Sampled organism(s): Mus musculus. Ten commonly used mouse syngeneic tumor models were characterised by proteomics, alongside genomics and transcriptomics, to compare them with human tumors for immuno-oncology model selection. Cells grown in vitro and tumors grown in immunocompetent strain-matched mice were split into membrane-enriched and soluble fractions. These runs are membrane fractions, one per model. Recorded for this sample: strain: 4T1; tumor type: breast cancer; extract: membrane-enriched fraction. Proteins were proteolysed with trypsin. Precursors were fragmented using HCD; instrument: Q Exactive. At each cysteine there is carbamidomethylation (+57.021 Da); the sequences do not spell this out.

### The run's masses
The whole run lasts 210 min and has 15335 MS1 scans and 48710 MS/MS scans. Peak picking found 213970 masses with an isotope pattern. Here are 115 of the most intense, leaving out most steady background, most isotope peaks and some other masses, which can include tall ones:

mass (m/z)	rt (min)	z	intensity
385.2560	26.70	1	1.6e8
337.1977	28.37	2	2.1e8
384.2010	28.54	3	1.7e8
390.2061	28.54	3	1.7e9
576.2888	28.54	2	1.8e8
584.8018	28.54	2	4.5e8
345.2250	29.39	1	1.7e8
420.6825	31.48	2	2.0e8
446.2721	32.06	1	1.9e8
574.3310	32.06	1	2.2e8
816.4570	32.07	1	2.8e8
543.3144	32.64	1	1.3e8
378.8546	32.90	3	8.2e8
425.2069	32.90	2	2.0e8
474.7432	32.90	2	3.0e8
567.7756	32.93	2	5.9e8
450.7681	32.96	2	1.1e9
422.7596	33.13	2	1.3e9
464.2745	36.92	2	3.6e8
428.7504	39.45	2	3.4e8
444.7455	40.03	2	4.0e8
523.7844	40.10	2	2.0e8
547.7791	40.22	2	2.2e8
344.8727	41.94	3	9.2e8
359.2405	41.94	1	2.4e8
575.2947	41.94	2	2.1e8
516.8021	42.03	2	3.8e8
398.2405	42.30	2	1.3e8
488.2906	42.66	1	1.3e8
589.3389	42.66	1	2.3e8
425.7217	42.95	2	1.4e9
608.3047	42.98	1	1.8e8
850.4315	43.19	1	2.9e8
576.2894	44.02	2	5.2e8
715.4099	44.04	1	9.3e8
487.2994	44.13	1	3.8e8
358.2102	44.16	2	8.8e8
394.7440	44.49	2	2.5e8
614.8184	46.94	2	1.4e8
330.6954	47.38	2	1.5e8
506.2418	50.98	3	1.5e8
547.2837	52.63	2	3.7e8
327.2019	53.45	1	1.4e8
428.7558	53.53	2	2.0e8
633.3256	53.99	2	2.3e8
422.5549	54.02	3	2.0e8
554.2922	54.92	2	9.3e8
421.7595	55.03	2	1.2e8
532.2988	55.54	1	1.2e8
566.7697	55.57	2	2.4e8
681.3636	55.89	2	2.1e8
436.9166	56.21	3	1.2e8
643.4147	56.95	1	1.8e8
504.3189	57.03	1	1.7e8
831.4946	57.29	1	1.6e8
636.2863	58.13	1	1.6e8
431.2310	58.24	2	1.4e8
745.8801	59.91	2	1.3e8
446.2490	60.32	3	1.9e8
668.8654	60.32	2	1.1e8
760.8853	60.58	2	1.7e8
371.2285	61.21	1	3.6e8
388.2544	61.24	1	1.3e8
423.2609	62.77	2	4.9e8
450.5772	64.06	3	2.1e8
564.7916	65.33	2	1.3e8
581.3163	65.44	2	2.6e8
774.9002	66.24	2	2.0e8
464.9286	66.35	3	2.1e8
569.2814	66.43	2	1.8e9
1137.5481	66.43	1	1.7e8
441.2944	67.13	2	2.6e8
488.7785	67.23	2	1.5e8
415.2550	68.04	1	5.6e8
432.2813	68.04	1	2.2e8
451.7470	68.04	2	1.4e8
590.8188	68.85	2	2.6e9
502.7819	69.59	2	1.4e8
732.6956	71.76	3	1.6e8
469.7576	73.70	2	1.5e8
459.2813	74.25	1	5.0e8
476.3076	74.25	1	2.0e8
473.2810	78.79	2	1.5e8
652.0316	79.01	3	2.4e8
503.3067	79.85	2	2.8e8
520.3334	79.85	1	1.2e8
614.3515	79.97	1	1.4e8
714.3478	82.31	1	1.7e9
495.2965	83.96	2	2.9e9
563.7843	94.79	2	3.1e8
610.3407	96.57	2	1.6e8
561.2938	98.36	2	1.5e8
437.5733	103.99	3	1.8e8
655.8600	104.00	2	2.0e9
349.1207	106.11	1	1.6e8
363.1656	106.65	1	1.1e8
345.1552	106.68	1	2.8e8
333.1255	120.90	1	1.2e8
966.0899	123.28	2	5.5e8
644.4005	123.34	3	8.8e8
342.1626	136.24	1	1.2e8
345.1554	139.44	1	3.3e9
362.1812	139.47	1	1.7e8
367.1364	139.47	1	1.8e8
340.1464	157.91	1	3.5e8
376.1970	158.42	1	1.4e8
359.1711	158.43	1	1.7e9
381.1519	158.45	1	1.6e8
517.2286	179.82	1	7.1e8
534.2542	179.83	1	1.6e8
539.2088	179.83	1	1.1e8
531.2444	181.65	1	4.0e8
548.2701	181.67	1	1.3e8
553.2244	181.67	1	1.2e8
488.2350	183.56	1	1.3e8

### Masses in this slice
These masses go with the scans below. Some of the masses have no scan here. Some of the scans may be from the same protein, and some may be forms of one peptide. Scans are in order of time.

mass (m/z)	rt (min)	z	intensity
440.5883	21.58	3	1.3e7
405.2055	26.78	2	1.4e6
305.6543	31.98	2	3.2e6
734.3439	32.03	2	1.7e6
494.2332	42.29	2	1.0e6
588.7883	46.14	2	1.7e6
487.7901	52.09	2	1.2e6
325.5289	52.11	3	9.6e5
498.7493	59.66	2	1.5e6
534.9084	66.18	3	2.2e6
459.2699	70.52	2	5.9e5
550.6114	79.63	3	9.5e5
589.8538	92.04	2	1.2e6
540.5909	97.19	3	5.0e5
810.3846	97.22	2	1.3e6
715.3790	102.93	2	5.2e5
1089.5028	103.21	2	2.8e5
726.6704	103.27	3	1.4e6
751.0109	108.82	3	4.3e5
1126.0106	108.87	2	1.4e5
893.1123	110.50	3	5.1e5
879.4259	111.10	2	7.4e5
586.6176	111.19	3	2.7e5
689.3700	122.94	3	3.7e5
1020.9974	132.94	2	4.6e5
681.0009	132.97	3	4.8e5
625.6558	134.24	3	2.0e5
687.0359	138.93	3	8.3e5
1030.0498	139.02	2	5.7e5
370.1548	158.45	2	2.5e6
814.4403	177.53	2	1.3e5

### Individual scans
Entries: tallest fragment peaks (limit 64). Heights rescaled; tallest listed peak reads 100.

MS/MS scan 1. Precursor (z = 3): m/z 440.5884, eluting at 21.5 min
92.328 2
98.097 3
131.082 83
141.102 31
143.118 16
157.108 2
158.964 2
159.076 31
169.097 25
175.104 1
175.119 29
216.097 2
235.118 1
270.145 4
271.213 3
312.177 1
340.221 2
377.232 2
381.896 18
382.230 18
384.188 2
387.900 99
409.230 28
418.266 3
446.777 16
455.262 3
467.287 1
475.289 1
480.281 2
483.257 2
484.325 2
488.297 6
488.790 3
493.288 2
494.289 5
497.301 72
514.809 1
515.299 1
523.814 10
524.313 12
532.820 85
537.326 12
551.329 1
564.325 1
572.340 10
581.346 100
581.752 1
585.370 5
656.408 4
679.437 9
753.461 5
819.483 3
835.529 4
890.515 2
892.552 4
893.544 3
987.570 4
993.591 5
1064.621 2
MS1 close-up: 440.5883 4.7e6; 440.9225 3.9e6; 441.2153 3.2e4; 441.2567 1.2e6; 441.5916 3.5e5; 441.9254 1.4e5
Match: unknown

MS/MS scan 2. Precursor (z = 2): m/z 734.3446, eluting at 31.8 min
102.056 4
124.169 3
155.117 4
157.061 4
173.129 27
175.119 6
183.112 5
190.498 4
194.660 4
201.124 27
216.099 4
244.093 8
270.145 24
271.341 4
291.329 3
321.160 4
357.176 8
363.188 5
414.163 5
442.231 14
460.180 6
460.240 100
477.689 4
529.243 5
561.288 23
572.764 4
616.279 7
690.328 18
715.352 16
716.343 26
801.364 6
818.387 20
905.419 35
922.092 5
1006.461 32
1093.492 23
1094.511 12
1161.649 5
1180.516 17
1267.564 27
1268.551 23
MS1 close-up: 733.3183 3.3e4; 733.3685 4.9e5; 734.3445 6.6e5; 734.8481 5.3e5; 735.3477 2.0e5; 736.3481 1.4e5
Match: LSSSSTSQETPSEK [near certain]
Interpreted peaks:
m/z 102.056: E immonium
m/z 173.129: a2
m/z 183.112: b2-H2O
m/z 201.124: b2
m/z 216.099: SQ internal
m/z 270.145: b3-H2O
m/z 357.176: b4-H2O
m/z 363.188: y3
m/z 442.231: y4-H2O
m/z 460.240: y4
m/z 561.288: y5
m/z 690.328: y6
m/z 801.364: y7-NH3
m/z 818.387: y7
m/z 905.419: y8
m/z 1006.461: y9
m/z 1093.492: y10
m/z 1180.516: y11
m/z 1267.564: y12

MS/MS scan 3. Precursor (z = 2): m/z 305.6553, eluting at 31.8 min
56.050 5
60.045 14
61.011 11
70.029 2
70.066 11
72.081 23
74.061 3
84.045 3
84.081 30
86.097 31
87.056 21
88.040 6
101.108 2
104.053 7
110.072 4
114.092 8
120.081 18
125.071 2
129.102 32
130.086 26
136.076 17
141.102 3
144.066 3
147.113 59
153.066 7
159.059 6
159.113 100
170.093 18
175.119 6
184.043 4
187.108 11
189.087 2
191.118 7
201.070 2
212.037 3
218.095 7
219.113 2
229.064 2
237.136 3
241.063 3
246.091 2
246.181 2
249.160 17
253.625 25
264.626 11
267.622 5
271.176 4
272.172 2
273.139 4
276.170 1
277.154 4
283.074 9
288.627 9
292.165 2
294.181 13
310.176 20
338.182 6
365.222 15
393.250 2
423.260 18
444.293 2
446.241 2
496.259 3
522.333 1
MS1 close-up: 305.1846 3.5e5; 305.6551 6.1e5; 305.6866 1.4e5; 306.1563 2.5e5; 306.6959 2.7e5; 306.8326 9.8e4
Match: none found

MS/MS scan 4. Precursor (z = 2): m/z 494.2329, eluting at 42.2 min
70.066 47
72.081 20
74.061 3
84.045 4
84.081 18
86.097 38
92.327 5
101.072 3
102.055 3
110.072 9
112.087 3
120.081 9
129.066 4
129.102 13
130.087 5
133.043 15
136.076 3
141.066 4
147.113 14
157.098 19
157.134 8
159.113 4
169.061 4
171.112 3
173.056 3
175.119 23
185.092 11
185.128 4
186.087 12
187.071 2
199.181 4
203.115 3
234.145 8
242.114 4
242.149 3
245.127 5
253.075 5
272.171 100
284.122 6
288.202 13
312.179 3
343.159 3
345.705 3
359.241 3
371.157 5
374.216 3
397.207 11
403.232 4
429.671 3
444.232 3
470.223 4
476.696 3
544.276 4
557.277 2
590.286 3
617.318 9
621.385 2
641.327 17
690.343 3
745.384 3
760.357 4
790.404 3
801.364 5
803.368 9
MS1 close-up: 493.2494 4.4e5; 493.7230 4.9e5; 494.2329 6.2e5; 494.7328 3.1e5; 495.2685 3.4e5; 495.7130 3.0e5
Match: SPGEVMDPR [near certain]
Interpreted peaks:
m/z 70.066: P immonium
m/z 72.081: V immonium
m/z 84.045: E-H2O immonium
m/z 102.055: E immonium
m/z 112.087: R-NH3 immonium
m/z 157.098: a2
m/z 169.061: GE-H2O internal
m/z 175.119: y1
m/z 185.092: b2
m/z 187.071: GE internal
m/z 242.114: b3
m/z 272.171: y2
m/z 284.122: PGE internal
m/z 343.159: a4
m/z 371.157: b4
m/z 470.223: b5
m/z 803.368: y7

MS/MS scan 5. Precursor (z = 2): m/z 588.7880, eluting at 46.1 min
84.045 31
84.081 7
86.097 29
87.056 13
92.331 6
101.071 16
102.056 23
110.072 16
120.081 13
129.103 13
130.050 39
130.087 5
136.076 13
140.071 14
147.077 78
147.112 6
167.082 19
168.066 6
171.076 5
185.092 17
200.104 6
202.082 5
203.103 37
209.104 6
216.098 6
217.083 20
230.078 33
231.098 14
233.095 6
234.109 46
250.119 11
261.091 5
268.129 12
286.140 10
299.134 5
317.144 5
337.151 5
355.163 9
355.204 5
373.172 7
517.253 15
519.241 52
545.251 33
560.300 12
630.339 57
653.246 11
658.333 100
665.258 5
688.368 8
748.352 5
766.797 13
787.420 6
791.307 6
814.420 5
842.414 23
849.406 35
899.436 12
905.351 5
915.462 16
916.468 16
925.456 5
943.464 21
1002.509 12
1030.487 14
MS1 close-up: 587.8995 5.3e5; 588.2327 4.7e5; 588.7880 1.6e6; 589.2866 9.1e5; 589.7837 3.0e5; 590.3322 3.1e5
Match: REQMLPSTSQ [near certain]
Interpreted peaks:
m/z 84.045: E-H2O immonium
m/z 86.097: L/I immonium
m/z 101.071: Q immonium
m/z 102.056: E immonium
m/z 130.050: y1-NH3
m/z 147.077: y1
m/z 167.082: PS-H2O internal
m/z 185.092: PS internal
m/z 216.098: y2-H2O
m/z 217.083: y2-NH3
m/z 234.109: y2
m/z 268.129: PST-H2O internal
m/z 286.140: PST internal
m/z 317.144: y3-H2O
m/z 373.172: PSTS internal
m/z 517.253: a4
m/z 519.241: y5
m/z 545.251: b4
m/z 630.339: a5
m/z 658.333: b5
m/z 814.420: a7
m/z 842.414: b7
m/z 925.456: b8-H2O
m/z 943.464: b8

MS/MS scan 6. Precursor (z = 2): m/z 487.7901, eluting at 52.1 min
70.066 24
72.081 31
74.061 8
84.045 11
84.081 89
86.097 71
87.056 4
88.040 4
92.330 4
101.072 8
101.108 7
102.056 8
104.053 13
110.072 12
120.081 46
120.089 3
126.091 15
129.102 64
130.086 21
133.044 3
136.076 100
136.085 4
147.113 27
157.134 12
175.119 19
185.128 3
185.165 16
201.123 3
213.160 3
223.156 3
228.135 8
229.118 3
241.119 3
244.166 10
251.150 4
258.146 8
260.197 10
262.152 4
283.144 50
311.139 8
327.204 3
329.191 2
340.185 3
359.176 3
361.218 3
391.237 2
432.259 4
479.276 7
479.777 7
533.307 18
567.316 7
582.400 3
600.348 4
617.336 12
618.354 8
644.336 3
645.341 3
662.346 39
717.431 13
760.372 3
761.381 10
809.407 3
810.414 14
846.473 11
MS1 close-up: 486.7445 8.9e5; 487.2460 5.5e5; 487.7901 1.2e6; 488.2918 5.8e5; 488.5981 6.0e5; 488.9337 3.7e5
Match: KEVLNMLK [near certain]
Interpreted peaks:
m/z 72.081: V immonium
m/z 84.045: E-H2O immonium
m/z 84.081: K-NH3 immonium
m/z 86.097: L/I immonium
m/z 87.056: N immonium
m/z 101.108: a1
m/z 102.056: E immonium
m/z 104.053: M immonium
m/z 129.102: y1-H2O
m/z 130.086: y1-NH3
m/z 147.113: y1
m/z 241.119: b2-NH3
m/z 258.146: b2
m/z 260.197: y2
m/z 327.204: VLN internal
m/z 340.185: b3-NH3
m/z 359.176: LNM internal
m/z 391.237: y3
m/z 479.276: prec-NH3²⁺
m/z 479.777: prec-NH3²⁺ iso1
m/z 567.316: b5-NH3
m/z 717.431: y6
m/z 846.473: y7

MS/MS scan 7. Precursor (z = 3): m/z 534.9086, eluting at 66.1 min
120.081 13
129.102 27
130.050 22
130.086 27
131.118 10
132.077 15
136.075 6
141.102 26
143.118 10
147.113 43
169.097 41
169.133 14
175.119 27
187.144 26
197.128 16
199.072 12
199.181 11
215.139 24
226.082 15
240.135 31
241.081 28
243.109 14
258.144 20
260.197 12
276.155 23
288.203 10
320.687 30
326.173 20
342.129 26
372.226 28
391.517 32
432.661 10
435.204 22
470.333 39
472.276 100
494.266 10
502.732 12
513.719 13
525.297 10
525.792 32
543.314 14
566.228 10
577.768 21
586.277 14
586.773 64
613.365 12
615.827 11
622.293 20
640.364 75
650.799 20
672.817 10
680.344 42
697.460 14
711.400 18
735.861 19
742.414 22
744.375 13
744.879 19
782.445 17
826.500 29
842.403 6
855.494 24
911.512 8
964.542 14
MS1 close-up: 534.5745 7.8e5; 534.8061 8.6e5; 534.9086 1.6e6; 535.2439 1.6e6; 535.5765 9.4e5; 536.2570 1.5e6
Match: no reliable match

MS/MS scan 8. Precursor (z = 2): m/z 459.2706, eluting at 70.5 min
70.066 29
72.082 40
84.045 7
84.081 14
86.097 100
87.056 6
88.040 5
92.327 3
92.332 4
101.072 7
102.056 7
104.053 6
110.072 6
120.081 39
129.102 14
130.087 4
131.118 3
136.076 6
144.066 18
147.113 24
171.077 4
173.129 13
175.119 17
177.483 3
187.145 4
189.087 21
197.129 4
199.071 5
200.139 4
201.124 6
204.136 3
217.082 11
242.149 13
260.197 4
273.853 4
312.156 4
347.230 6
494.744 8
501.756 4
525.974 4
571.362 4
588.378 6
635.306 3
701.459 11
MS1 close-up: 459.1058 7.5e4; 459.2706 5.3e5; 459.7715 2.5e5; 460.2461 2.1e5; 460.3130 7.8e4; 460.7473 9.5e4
Match: DTLQLSIK [toss-up] / DTLQLSLK [toss-up]
Interpreted peaks (top candidate):
m/z 84.045: Q-NH3 immonium
m/z 84.081: K-NH3 immonium
m/z 86.097: L/I immonium
m/z 88.040: a1
m/z 101.072: Q immonium
m/z 129.102: y1-H2O
m/z 130.087: y1-NH3
m/z 147.113: y1
m/z 189.087: a2
m/z 199.071: b2-H2O
m/z 217.082: b2
m/z 260.197: y2
m/z 312.156: b3-H2O
m/z 347.230: y3
m/z 588.378: y5
m/z 701.459: y6

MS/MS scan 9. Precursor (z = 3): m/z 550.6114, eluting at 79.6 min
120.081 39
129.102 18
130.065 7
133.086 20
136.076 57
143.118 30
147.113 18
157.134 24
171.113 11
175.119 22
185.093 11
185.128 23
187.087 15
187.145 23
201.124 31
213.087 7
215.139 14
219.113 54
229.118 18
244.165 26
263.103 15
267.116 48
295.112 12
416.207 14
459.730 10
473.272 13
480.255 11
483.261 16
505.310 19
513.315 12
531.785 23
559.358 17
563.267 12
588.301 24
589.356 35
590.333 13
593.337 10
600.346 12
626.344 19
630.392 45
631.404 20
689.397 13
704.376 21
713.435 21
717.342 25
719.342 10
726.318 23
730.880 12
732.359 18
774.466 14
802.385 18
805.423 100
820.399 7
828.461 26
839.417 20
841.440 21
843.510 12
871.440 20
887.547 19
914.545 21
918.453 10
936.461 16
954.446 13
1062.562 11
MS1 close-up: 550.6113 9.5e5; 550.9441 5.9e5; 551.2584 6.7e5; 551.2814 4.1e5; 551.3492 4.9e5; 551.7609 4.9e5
Match: LTYHGFTLEDAASPK [near certain]
Interpreted peaks:
m/z 120.081: F immonium
m/z 129.102: y1-H2O
m/z 136.076: Y immonium
m/z 147.113: y1
m/z 187.145: a2
m/z 215.139: b2
m/z 244.165: y2
m/z 473.272: y5
m/z 588.301: y6
m/z 717.342: y7
m/z 802.385: b7-H2O
m/z 820.399: b7
Another precursor seems to contribute: ALANVATVLAR (2+), giving y1 175.119, b2 185.128, y5 559.358, y6 630.392, y8 843.510, y9 914.545

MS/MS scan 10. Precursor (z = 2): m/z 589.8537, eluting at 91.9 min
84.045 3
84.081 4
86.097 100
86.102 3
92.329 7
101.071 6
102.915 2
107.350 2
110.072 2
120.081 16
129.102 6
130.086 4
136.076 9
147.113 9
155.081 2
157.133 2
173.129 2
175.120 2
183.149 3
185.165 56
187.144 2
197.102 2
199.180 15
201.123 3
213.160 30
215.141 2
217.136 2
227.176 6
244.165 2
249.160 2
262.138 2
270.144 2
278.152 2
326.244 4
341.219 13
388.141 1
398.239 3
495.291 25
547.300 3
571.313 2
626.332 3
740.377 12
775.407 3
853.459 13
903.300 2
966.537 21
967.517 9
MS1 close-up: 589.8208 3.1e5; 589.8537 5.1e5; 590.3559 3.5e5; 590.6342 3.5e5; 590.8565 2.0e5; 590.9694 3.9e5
Match: LVLLNMPGPPK [near certain]
Interpreted peaks:
m/z 84.081: K-NH3 immonium
m/z 86.097: L/I immonium
m/z 129.102: y1-H2O
m/z 130.086: y1-NH3
m/z 147.113: y1
m/z 155.081: PG internal
m/z 185.165: a2
m/z 199.180: LL-CO internal
m/z 213.160: b2
m/z 227.176: LL internal
m/z 244.165: y2
m/z 326.244: b3
m/z 341.219: y3
m/z 398.239: y4
m/z 495.291: y5
m/z 626.332: y6
m/z 740.377: y7
m/z 853.459: y8
m/z 966.537: y9

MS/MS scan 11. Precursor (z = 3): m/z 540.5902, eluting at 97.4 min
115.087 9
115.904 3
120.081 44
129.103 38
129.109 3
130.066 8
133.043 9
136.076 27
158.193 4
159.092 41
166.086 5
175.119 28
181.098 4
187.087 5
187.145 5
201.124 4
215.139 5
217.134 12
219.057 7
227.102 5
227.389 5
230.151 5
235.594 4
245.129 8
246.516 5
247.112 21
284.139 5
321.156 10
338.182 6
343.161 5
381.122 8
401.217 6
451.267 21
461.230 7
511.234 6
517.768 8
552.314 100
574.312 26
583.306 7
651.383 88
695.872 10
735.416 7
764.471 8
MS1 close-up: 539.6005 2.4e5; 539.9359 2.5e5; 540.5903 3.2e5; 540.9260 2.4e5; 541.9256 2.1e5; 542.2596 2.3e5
Match: YCGLCDSIVTIYR [near certain]
Interpreted peaks:
m/z 133.043: C(cam) immonium
m/z 136.076: Y immonium
m/z 175.119: y1
m/z 187.145: TI-CO internal
m/z 201.124: SI internal
m/z 215.139: TI internal
m/z 321.156: y2-NH3
m/z 338.182: y2
m/z 381.122: b3
m/z 451.267: y3
m/z 552.314: y4
m/z 651.383: y5
m/z 764.471: y6

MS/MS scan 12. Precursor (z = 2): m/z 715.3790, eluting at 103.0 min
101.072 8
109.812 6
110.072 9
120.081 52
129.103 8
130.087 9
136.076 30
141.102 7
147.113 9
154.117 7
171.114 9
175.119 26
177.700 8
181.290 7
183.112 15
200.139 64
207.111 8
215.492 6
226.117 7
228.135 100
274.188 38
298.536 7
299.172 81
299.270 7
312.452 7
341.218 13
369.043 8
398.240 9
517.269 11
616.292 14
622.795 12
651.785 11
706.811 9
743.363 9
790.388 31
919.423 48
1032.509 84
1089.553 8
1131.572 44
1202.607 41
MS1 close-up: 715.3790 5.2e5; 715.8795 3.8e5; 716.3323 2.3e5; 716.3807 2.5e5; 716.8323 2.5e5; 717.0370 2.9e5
Match: NLAVLECLQDVR [near certain]
Interpreted peaks:
m/z 101.072: Q immonium
m/z 171.114: AV internal
m/z 175.119: y1
m/z 200.139: a2
m/z 228.135: b2
m/z 274.188: y2
m/z 299.172: b3
m/z 398.240: b4
m/z 517.269: y4
m/z 790.388: y6
m/z 919.423: y7
m/z 1032.509: y8
m/z 1131.572: y9
m/z 1202.607: y10

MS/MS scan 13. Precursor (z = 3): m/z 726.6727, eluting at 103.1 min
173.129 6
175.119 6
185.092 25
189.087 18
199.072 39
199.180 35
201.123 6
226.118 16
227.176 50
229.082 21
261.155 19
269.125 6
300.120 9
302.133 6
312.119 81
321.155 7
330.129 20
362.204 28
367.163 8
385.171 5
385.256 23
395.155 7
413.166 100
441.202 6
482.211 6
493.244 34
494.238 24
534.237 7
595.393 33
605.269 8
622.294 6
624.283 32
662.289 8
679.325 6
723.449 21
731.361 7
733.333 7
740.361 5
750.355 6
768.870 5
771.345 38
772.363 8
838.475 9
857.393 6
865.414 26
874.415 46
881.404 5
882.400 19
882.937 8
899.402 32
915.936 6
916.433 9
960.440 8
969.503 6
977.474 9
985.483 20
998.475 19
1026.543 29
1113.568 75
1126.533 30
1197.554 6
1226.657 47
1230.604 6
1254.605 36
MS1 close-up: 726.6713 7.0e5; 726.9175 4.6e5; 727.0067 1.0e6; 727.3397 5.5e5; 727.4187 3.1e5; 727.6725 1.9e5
Match: (ac)-ADTTPNGPQGAGAVQFMMTNK [near certain]
Interpreted peaks:
m/z 226.118: PQ internal
m/z 229.082: b2
m/z 261.155: y2
m/z 269.125: PNG internal
m/z 302.133: a3
m/z 312.119: b3-H2O
m/z 330.129: b3
m/z 362.204: y3
m/z 413.166: b4-H2O
m/z 441.202: y7-H2O²⁺
m/z 493.244: y4
m/z 494.238: PNGPQ internal
m/z 624.283: y5
m/z 731.361: y14-H2O²⁺
m/z 740.361: y14²⁺
m/z 768.870: y15²⁺
m/z 771.345: y6
m/z 865.414: y17-H2O²⁺
m/z 874.415: y17²⁺
m/z 881.404: y7-H2O
m/z 882.400: y7-NH3
m/z 899.402: y7
m/z 915.936: y18-H2O²⁺
m/z 916.433: y18-NH3²⁺
m/z 998.475: y8
m/z 1126.533: y10
m/z 1197.554: y11
m/z 1254.605: y12

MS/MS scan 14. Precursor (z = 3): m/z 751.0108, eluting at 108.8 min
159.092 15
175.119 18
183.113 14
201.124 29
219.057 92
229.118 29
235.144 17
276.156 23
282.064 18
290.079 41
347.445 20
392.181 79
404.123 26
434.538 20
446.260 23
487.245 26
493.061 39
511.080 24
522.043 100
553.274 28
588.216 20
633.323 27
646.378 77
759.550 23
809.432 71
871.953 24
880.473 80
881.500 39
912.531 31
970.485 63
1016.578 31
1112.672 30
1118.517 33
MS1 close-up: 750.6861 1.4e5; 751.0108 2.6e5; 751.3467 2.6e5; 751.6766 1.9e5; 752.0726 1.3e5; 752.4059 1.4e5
Match: LDYVSMMCNEQAYSIAVEK [very likely]
Interpreted peaks:
m/z 201.124: a2
m/z 229.118: b2
m/z 276.156: y2
m/z 392.181: b3
m/z 404.123: CNE internal
m/z 446.260: y4
m/z 646.378: y6
m/z 809.432: y7
m/z 880.473: y8

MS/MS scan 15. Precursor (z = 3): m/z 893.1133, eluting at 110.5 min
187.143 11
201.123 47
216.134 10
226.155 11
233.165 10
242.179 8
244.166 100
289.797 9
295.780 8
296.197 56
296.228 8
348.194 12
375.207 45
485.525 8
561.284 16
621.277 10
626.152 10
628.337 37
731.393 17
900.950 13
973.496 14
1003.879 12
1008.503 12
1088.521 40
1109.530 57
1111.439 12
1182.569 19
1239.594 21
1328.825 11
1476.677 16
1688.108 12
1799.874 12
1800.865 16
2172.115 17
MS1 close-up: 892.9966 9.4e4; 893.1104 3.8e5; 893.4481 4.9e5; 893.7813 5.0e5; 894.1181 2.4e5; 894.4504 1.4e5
Match: VTLFSDSKPLGSEDIDNQGLWMPK [very likely]
Interpreted peaks:
m/z 201.123: b2
m/z 216.134: SK internal
m/z 226.155: y2-H2O
m/z 244.166: y2
m/z 296.197: b3-H2O
m/z 348.194: LFS internal
m/z 375.207: y3
m/z 561.284: y4
m/z 731.393: y6
m/z 973.496: y8
m/z 1088.521: y9
m/z 1182.569: y21²⁺
m/z 1799.874: y16
m/z 1800.865: b17-H2O

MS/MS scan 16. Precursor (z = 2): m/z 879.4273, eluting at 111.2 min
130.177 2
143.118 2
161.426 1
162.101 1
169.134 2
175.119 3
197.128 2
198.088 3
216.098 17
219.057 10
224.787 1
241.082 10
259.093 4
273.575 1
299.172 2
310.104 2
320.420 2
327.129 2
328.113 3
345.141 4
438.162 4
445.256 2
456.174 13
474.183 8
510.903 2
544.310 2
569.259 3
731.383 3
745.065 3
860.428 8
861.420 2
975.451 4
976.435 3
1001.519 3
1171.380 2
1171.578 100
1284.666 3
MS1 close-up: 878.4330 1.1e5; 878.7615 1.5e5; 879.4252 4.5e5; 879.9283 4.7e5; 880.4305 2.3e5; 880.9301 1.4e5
Match: EESQIPVDEVFFYR [near certain]
Interpreted peaks:
m/z 169.134: PV-CO internal
m/z 175.119: y1
m/z 197.128: PV internal
m/z 198.088: SQ-H2O internal
m/z 216.098: SQ internal
m/z 241.082: b2-H2O
m/z 259.093: b2
m/z 327.129: ESQ-H2O internal
m/z 328.113: b3-H2O
m/z 345.141: ESQ internal
m/z 456.174: b4-H2O
m/z 474.183: b4
m/z 569.259: b5-H2O
m/z 731.383: y5
m/z 860.428: y6
m/z 975.451: y7
m/z 1171.578: y9
m/z 1284.666: y10

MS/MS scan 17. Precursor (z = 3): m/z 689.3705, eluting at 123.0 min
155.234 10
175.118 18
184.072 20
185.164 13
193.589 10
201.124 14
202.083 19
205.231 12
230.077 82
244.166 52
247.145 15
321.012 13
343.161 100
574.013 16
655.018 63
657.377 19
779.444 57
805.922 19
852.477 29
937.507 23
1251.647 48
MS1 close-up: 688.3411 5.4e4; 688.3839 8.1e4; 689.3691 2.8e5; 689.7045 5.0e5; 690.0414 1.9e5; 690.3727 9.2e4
Match: NDLIVFLADQSAPYFKPK [very likely]
Interpreted peaks:
m/z 202.083: a2
m/z 230.077: b2
m/z 244.166: y2
m/z 247.145: VF internal
m/z 343.161: b3
m/z 779.444: y6
m/z 805.922: y14²⁺
m/z 937.507: y8
m/z 1251.647: y11

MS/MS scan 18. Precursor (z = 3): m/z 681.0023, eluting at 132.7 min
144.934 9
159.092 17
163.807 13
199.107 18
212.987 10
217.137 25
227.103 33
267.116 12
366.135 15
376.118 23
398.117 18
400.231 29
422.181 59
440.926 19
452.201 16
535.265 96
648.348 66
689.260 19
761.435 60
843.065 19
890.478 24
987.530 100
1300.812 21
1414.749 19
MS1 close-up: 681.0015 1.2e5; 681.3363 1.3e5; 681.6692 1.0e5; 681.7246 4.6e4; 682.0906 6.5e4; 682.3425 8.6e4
Match: MLMEDFSLSPEIILSCR [very likely]
Interpreted peaks:
m/z 199.107: PE-CO internal
m/z 217.137: a2
m/z 227.103: PE internal
m/z 376.118: MED internal
m/z 422.181: y3
m/z 535.265: y4
m/z 648.348: y5
m/z 761.435: y6
m/z 890.478: y7
m/z 987.530: y8

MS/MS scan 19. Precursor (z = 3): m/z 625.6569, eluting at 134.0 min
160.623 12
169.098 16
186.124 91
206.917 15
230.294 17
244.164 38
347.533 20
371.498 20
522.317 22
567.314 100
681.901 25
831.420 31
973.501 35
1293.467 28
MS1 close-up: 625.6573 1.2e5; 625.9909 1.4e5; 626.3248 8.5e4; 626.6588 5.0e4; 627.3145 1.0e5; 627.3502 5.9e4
Match: VAELSSTVDAAREELER [toss-up]
Interpreted peaks:
m/z 831.420: y6
m/z 973.501: b10

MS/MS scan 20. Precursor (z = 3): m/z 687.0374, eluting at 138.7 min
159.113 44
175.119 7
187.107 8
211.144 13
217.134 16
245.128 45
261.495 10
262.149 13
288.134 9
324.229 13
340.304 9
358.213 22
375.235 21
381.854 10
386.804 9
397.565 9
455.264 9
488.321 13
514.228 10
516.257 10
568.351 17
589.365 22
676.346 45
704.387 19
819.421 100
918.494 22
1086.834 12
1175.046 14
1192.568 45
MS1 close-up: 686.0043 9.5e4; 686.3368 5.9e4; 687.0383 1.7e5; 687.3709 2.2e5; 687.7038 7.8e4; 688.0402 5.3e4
Match: SVPFLPLLGGCVDDTILSR [near certain]
Interpreted peaks:
m/z 159.113: a2
m/z 175.119: y1
m/z 187.107: b2
m/z 211.144: LP internal
m/z 245.128: y2-NH3
m/z 262.149: y2
m/z 324.229: LPL internal
m/z 358.213: y3-NH3
m/z 375.235: y3
m/z 455.264: PFLP internal
m/z 488.321: y4
m/z 568.351: PFLPL internal
m/z 589.365: y5
m/z 704.387: y6
m/z 819.421: y7
m/z 918.494: y8
m/z 1192.568: y11

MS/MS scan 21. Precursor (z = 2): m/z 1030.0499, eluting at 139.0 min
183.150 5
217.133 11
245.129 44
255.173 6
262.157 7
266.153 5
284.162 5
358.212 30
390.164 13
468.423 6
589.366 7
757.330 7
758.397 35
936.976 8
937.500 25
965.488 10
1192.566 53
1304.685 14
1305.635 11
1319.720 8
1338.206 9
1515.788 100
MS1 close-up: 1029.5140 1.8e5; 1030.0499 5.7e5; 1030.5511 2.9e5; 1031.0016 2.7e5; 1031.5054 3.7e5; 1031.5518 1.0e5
Match: SVPFLPLLGGCVDDTILSR [very likely]
Interpreted peaks:
m/z 245.129: y2-NH3
m/z 266.153: b3-H2O
m/z 284.162: b3
m/z 358.212: y3-NH3
m/z 589.366: y5
m/z 758.397: y14²⁺
m/z 1192.566: y11
m/z 1305.635: y12
m/z 1515.788: y14

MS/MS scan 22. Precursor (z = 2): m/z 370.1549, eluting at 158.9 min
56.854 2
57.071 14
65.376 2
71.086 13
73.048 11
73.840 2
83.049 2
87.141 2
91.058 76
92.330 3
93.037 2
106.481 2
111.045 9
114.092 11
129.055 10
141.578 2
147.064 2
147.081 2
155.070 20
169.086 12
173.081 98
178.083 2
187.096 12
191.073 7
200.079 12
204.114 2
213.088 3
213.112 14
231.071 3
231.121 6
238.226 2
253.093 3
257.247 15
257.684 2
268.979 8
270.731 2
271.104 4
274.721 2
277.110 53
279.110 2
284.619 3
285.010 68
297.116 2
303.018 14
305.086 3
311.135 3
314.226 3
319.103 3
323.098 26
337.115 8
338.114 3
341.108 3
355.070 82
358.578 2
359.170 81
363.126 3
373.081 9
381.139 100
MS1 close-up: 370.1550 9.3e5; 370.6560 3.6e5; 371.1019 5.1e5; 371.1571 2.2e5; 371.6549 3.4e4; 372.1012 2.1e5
Match: not identified

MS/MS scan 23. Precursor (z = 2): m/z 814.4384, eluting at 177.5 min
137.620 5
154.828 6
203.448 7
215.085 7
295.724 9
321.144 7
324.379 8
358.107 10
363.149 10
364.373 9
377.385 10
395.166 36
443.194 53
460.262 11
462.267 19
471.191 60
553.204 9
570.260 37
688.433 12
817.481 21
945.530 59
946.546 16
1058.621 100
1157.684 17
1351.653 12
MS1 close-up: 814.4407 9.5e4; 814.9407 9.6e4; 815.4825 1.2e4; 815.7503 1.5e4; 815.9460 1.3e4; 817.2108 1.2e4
Match: no confident match

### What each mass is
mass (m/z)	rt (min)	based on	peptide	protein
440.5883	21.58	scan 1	unknown	-
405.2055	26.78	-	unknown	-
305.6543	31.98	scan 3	unknown	-
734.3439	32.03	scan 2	LSSSSTSQETPSEK	Fam210a
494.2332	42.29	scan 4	SPGEVMDPR	Vangl1
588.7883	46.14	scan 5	REQMLPSTSQ	Agk
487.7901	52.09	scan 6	KEVLNMLK	Glg1
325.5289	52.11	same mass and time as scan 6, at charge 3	KEVLNMLK	Glg1
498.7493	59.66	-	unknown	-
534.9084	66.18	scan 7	unknown	-
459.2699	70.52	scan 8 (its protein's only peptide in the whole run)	DTLQLSIK (I or L uncertain)	Ranbp6 (or a close relative) (rests on one peptide)
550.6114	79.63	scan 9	LTYHGFTLEDAASPK	Tgfbr2
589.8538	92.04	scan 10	LVLLNMPGPPK	Slc12a4 (or a close relative)
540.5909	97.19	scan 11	YCGLCDSIVTIYR	Mtch2
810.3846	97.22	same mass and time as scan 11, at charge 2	YCGLCDSIVTIYR	Mtch2
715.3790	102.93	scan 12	NLAVLECLQDVR	Glg1
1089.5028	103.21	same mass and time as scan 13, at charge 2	(ac)-ADTTPNGPQGAGAVQFMMTNK	Tmem33
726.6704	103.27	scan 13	(ac)-ADTTPNGPQGAGAVQFMMTNK	Tmem33
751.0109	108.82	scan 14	LDYVSMMCNEQAYSIAVEK	Ndufs2
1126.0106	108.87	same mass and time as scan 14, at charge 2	LDYVSMMCNEQAYSIAVEK	Ndufs2
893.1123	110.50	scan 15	VTLFSDSKPLGSEDIDNQGLWMPK	Bms1
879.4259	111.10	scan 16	EESQIPVDEVFFYR	Cebpz
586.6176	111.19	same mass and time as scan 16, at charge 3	EESQIPVDEVFFYR	Cebpz
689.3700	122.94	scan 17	NDLIVFLADQSAPYFKPK	Itfg1
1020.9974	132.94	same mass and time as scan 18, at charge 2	MLMEDFSLSPEIILSCR	Glg1
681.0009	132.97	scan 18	MLMEDFSLSPEIILSCR	Glg1
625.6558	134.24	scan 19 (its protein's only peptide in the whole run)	VAELSSTVDAAREELER (uncertain)	Ankrd24, if the peptide is right (rests on one peptide)
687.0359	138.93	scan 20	SVPFLPLLGGCVDDTILSR	Mrpl10
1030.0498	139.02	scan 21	SVPFLPLLGGCVDDTILSR	Mrpl10
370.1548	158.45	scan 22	unknown	-
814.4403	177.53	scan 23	unknown	-

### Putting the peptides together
- Scans 6, 12 and 18: 3 peptides of Golgi apparatus protein 1 (Glg1, Q61543). These scans cover residues 130-141, 425-441 and 1044-1051 of its 1175 residues.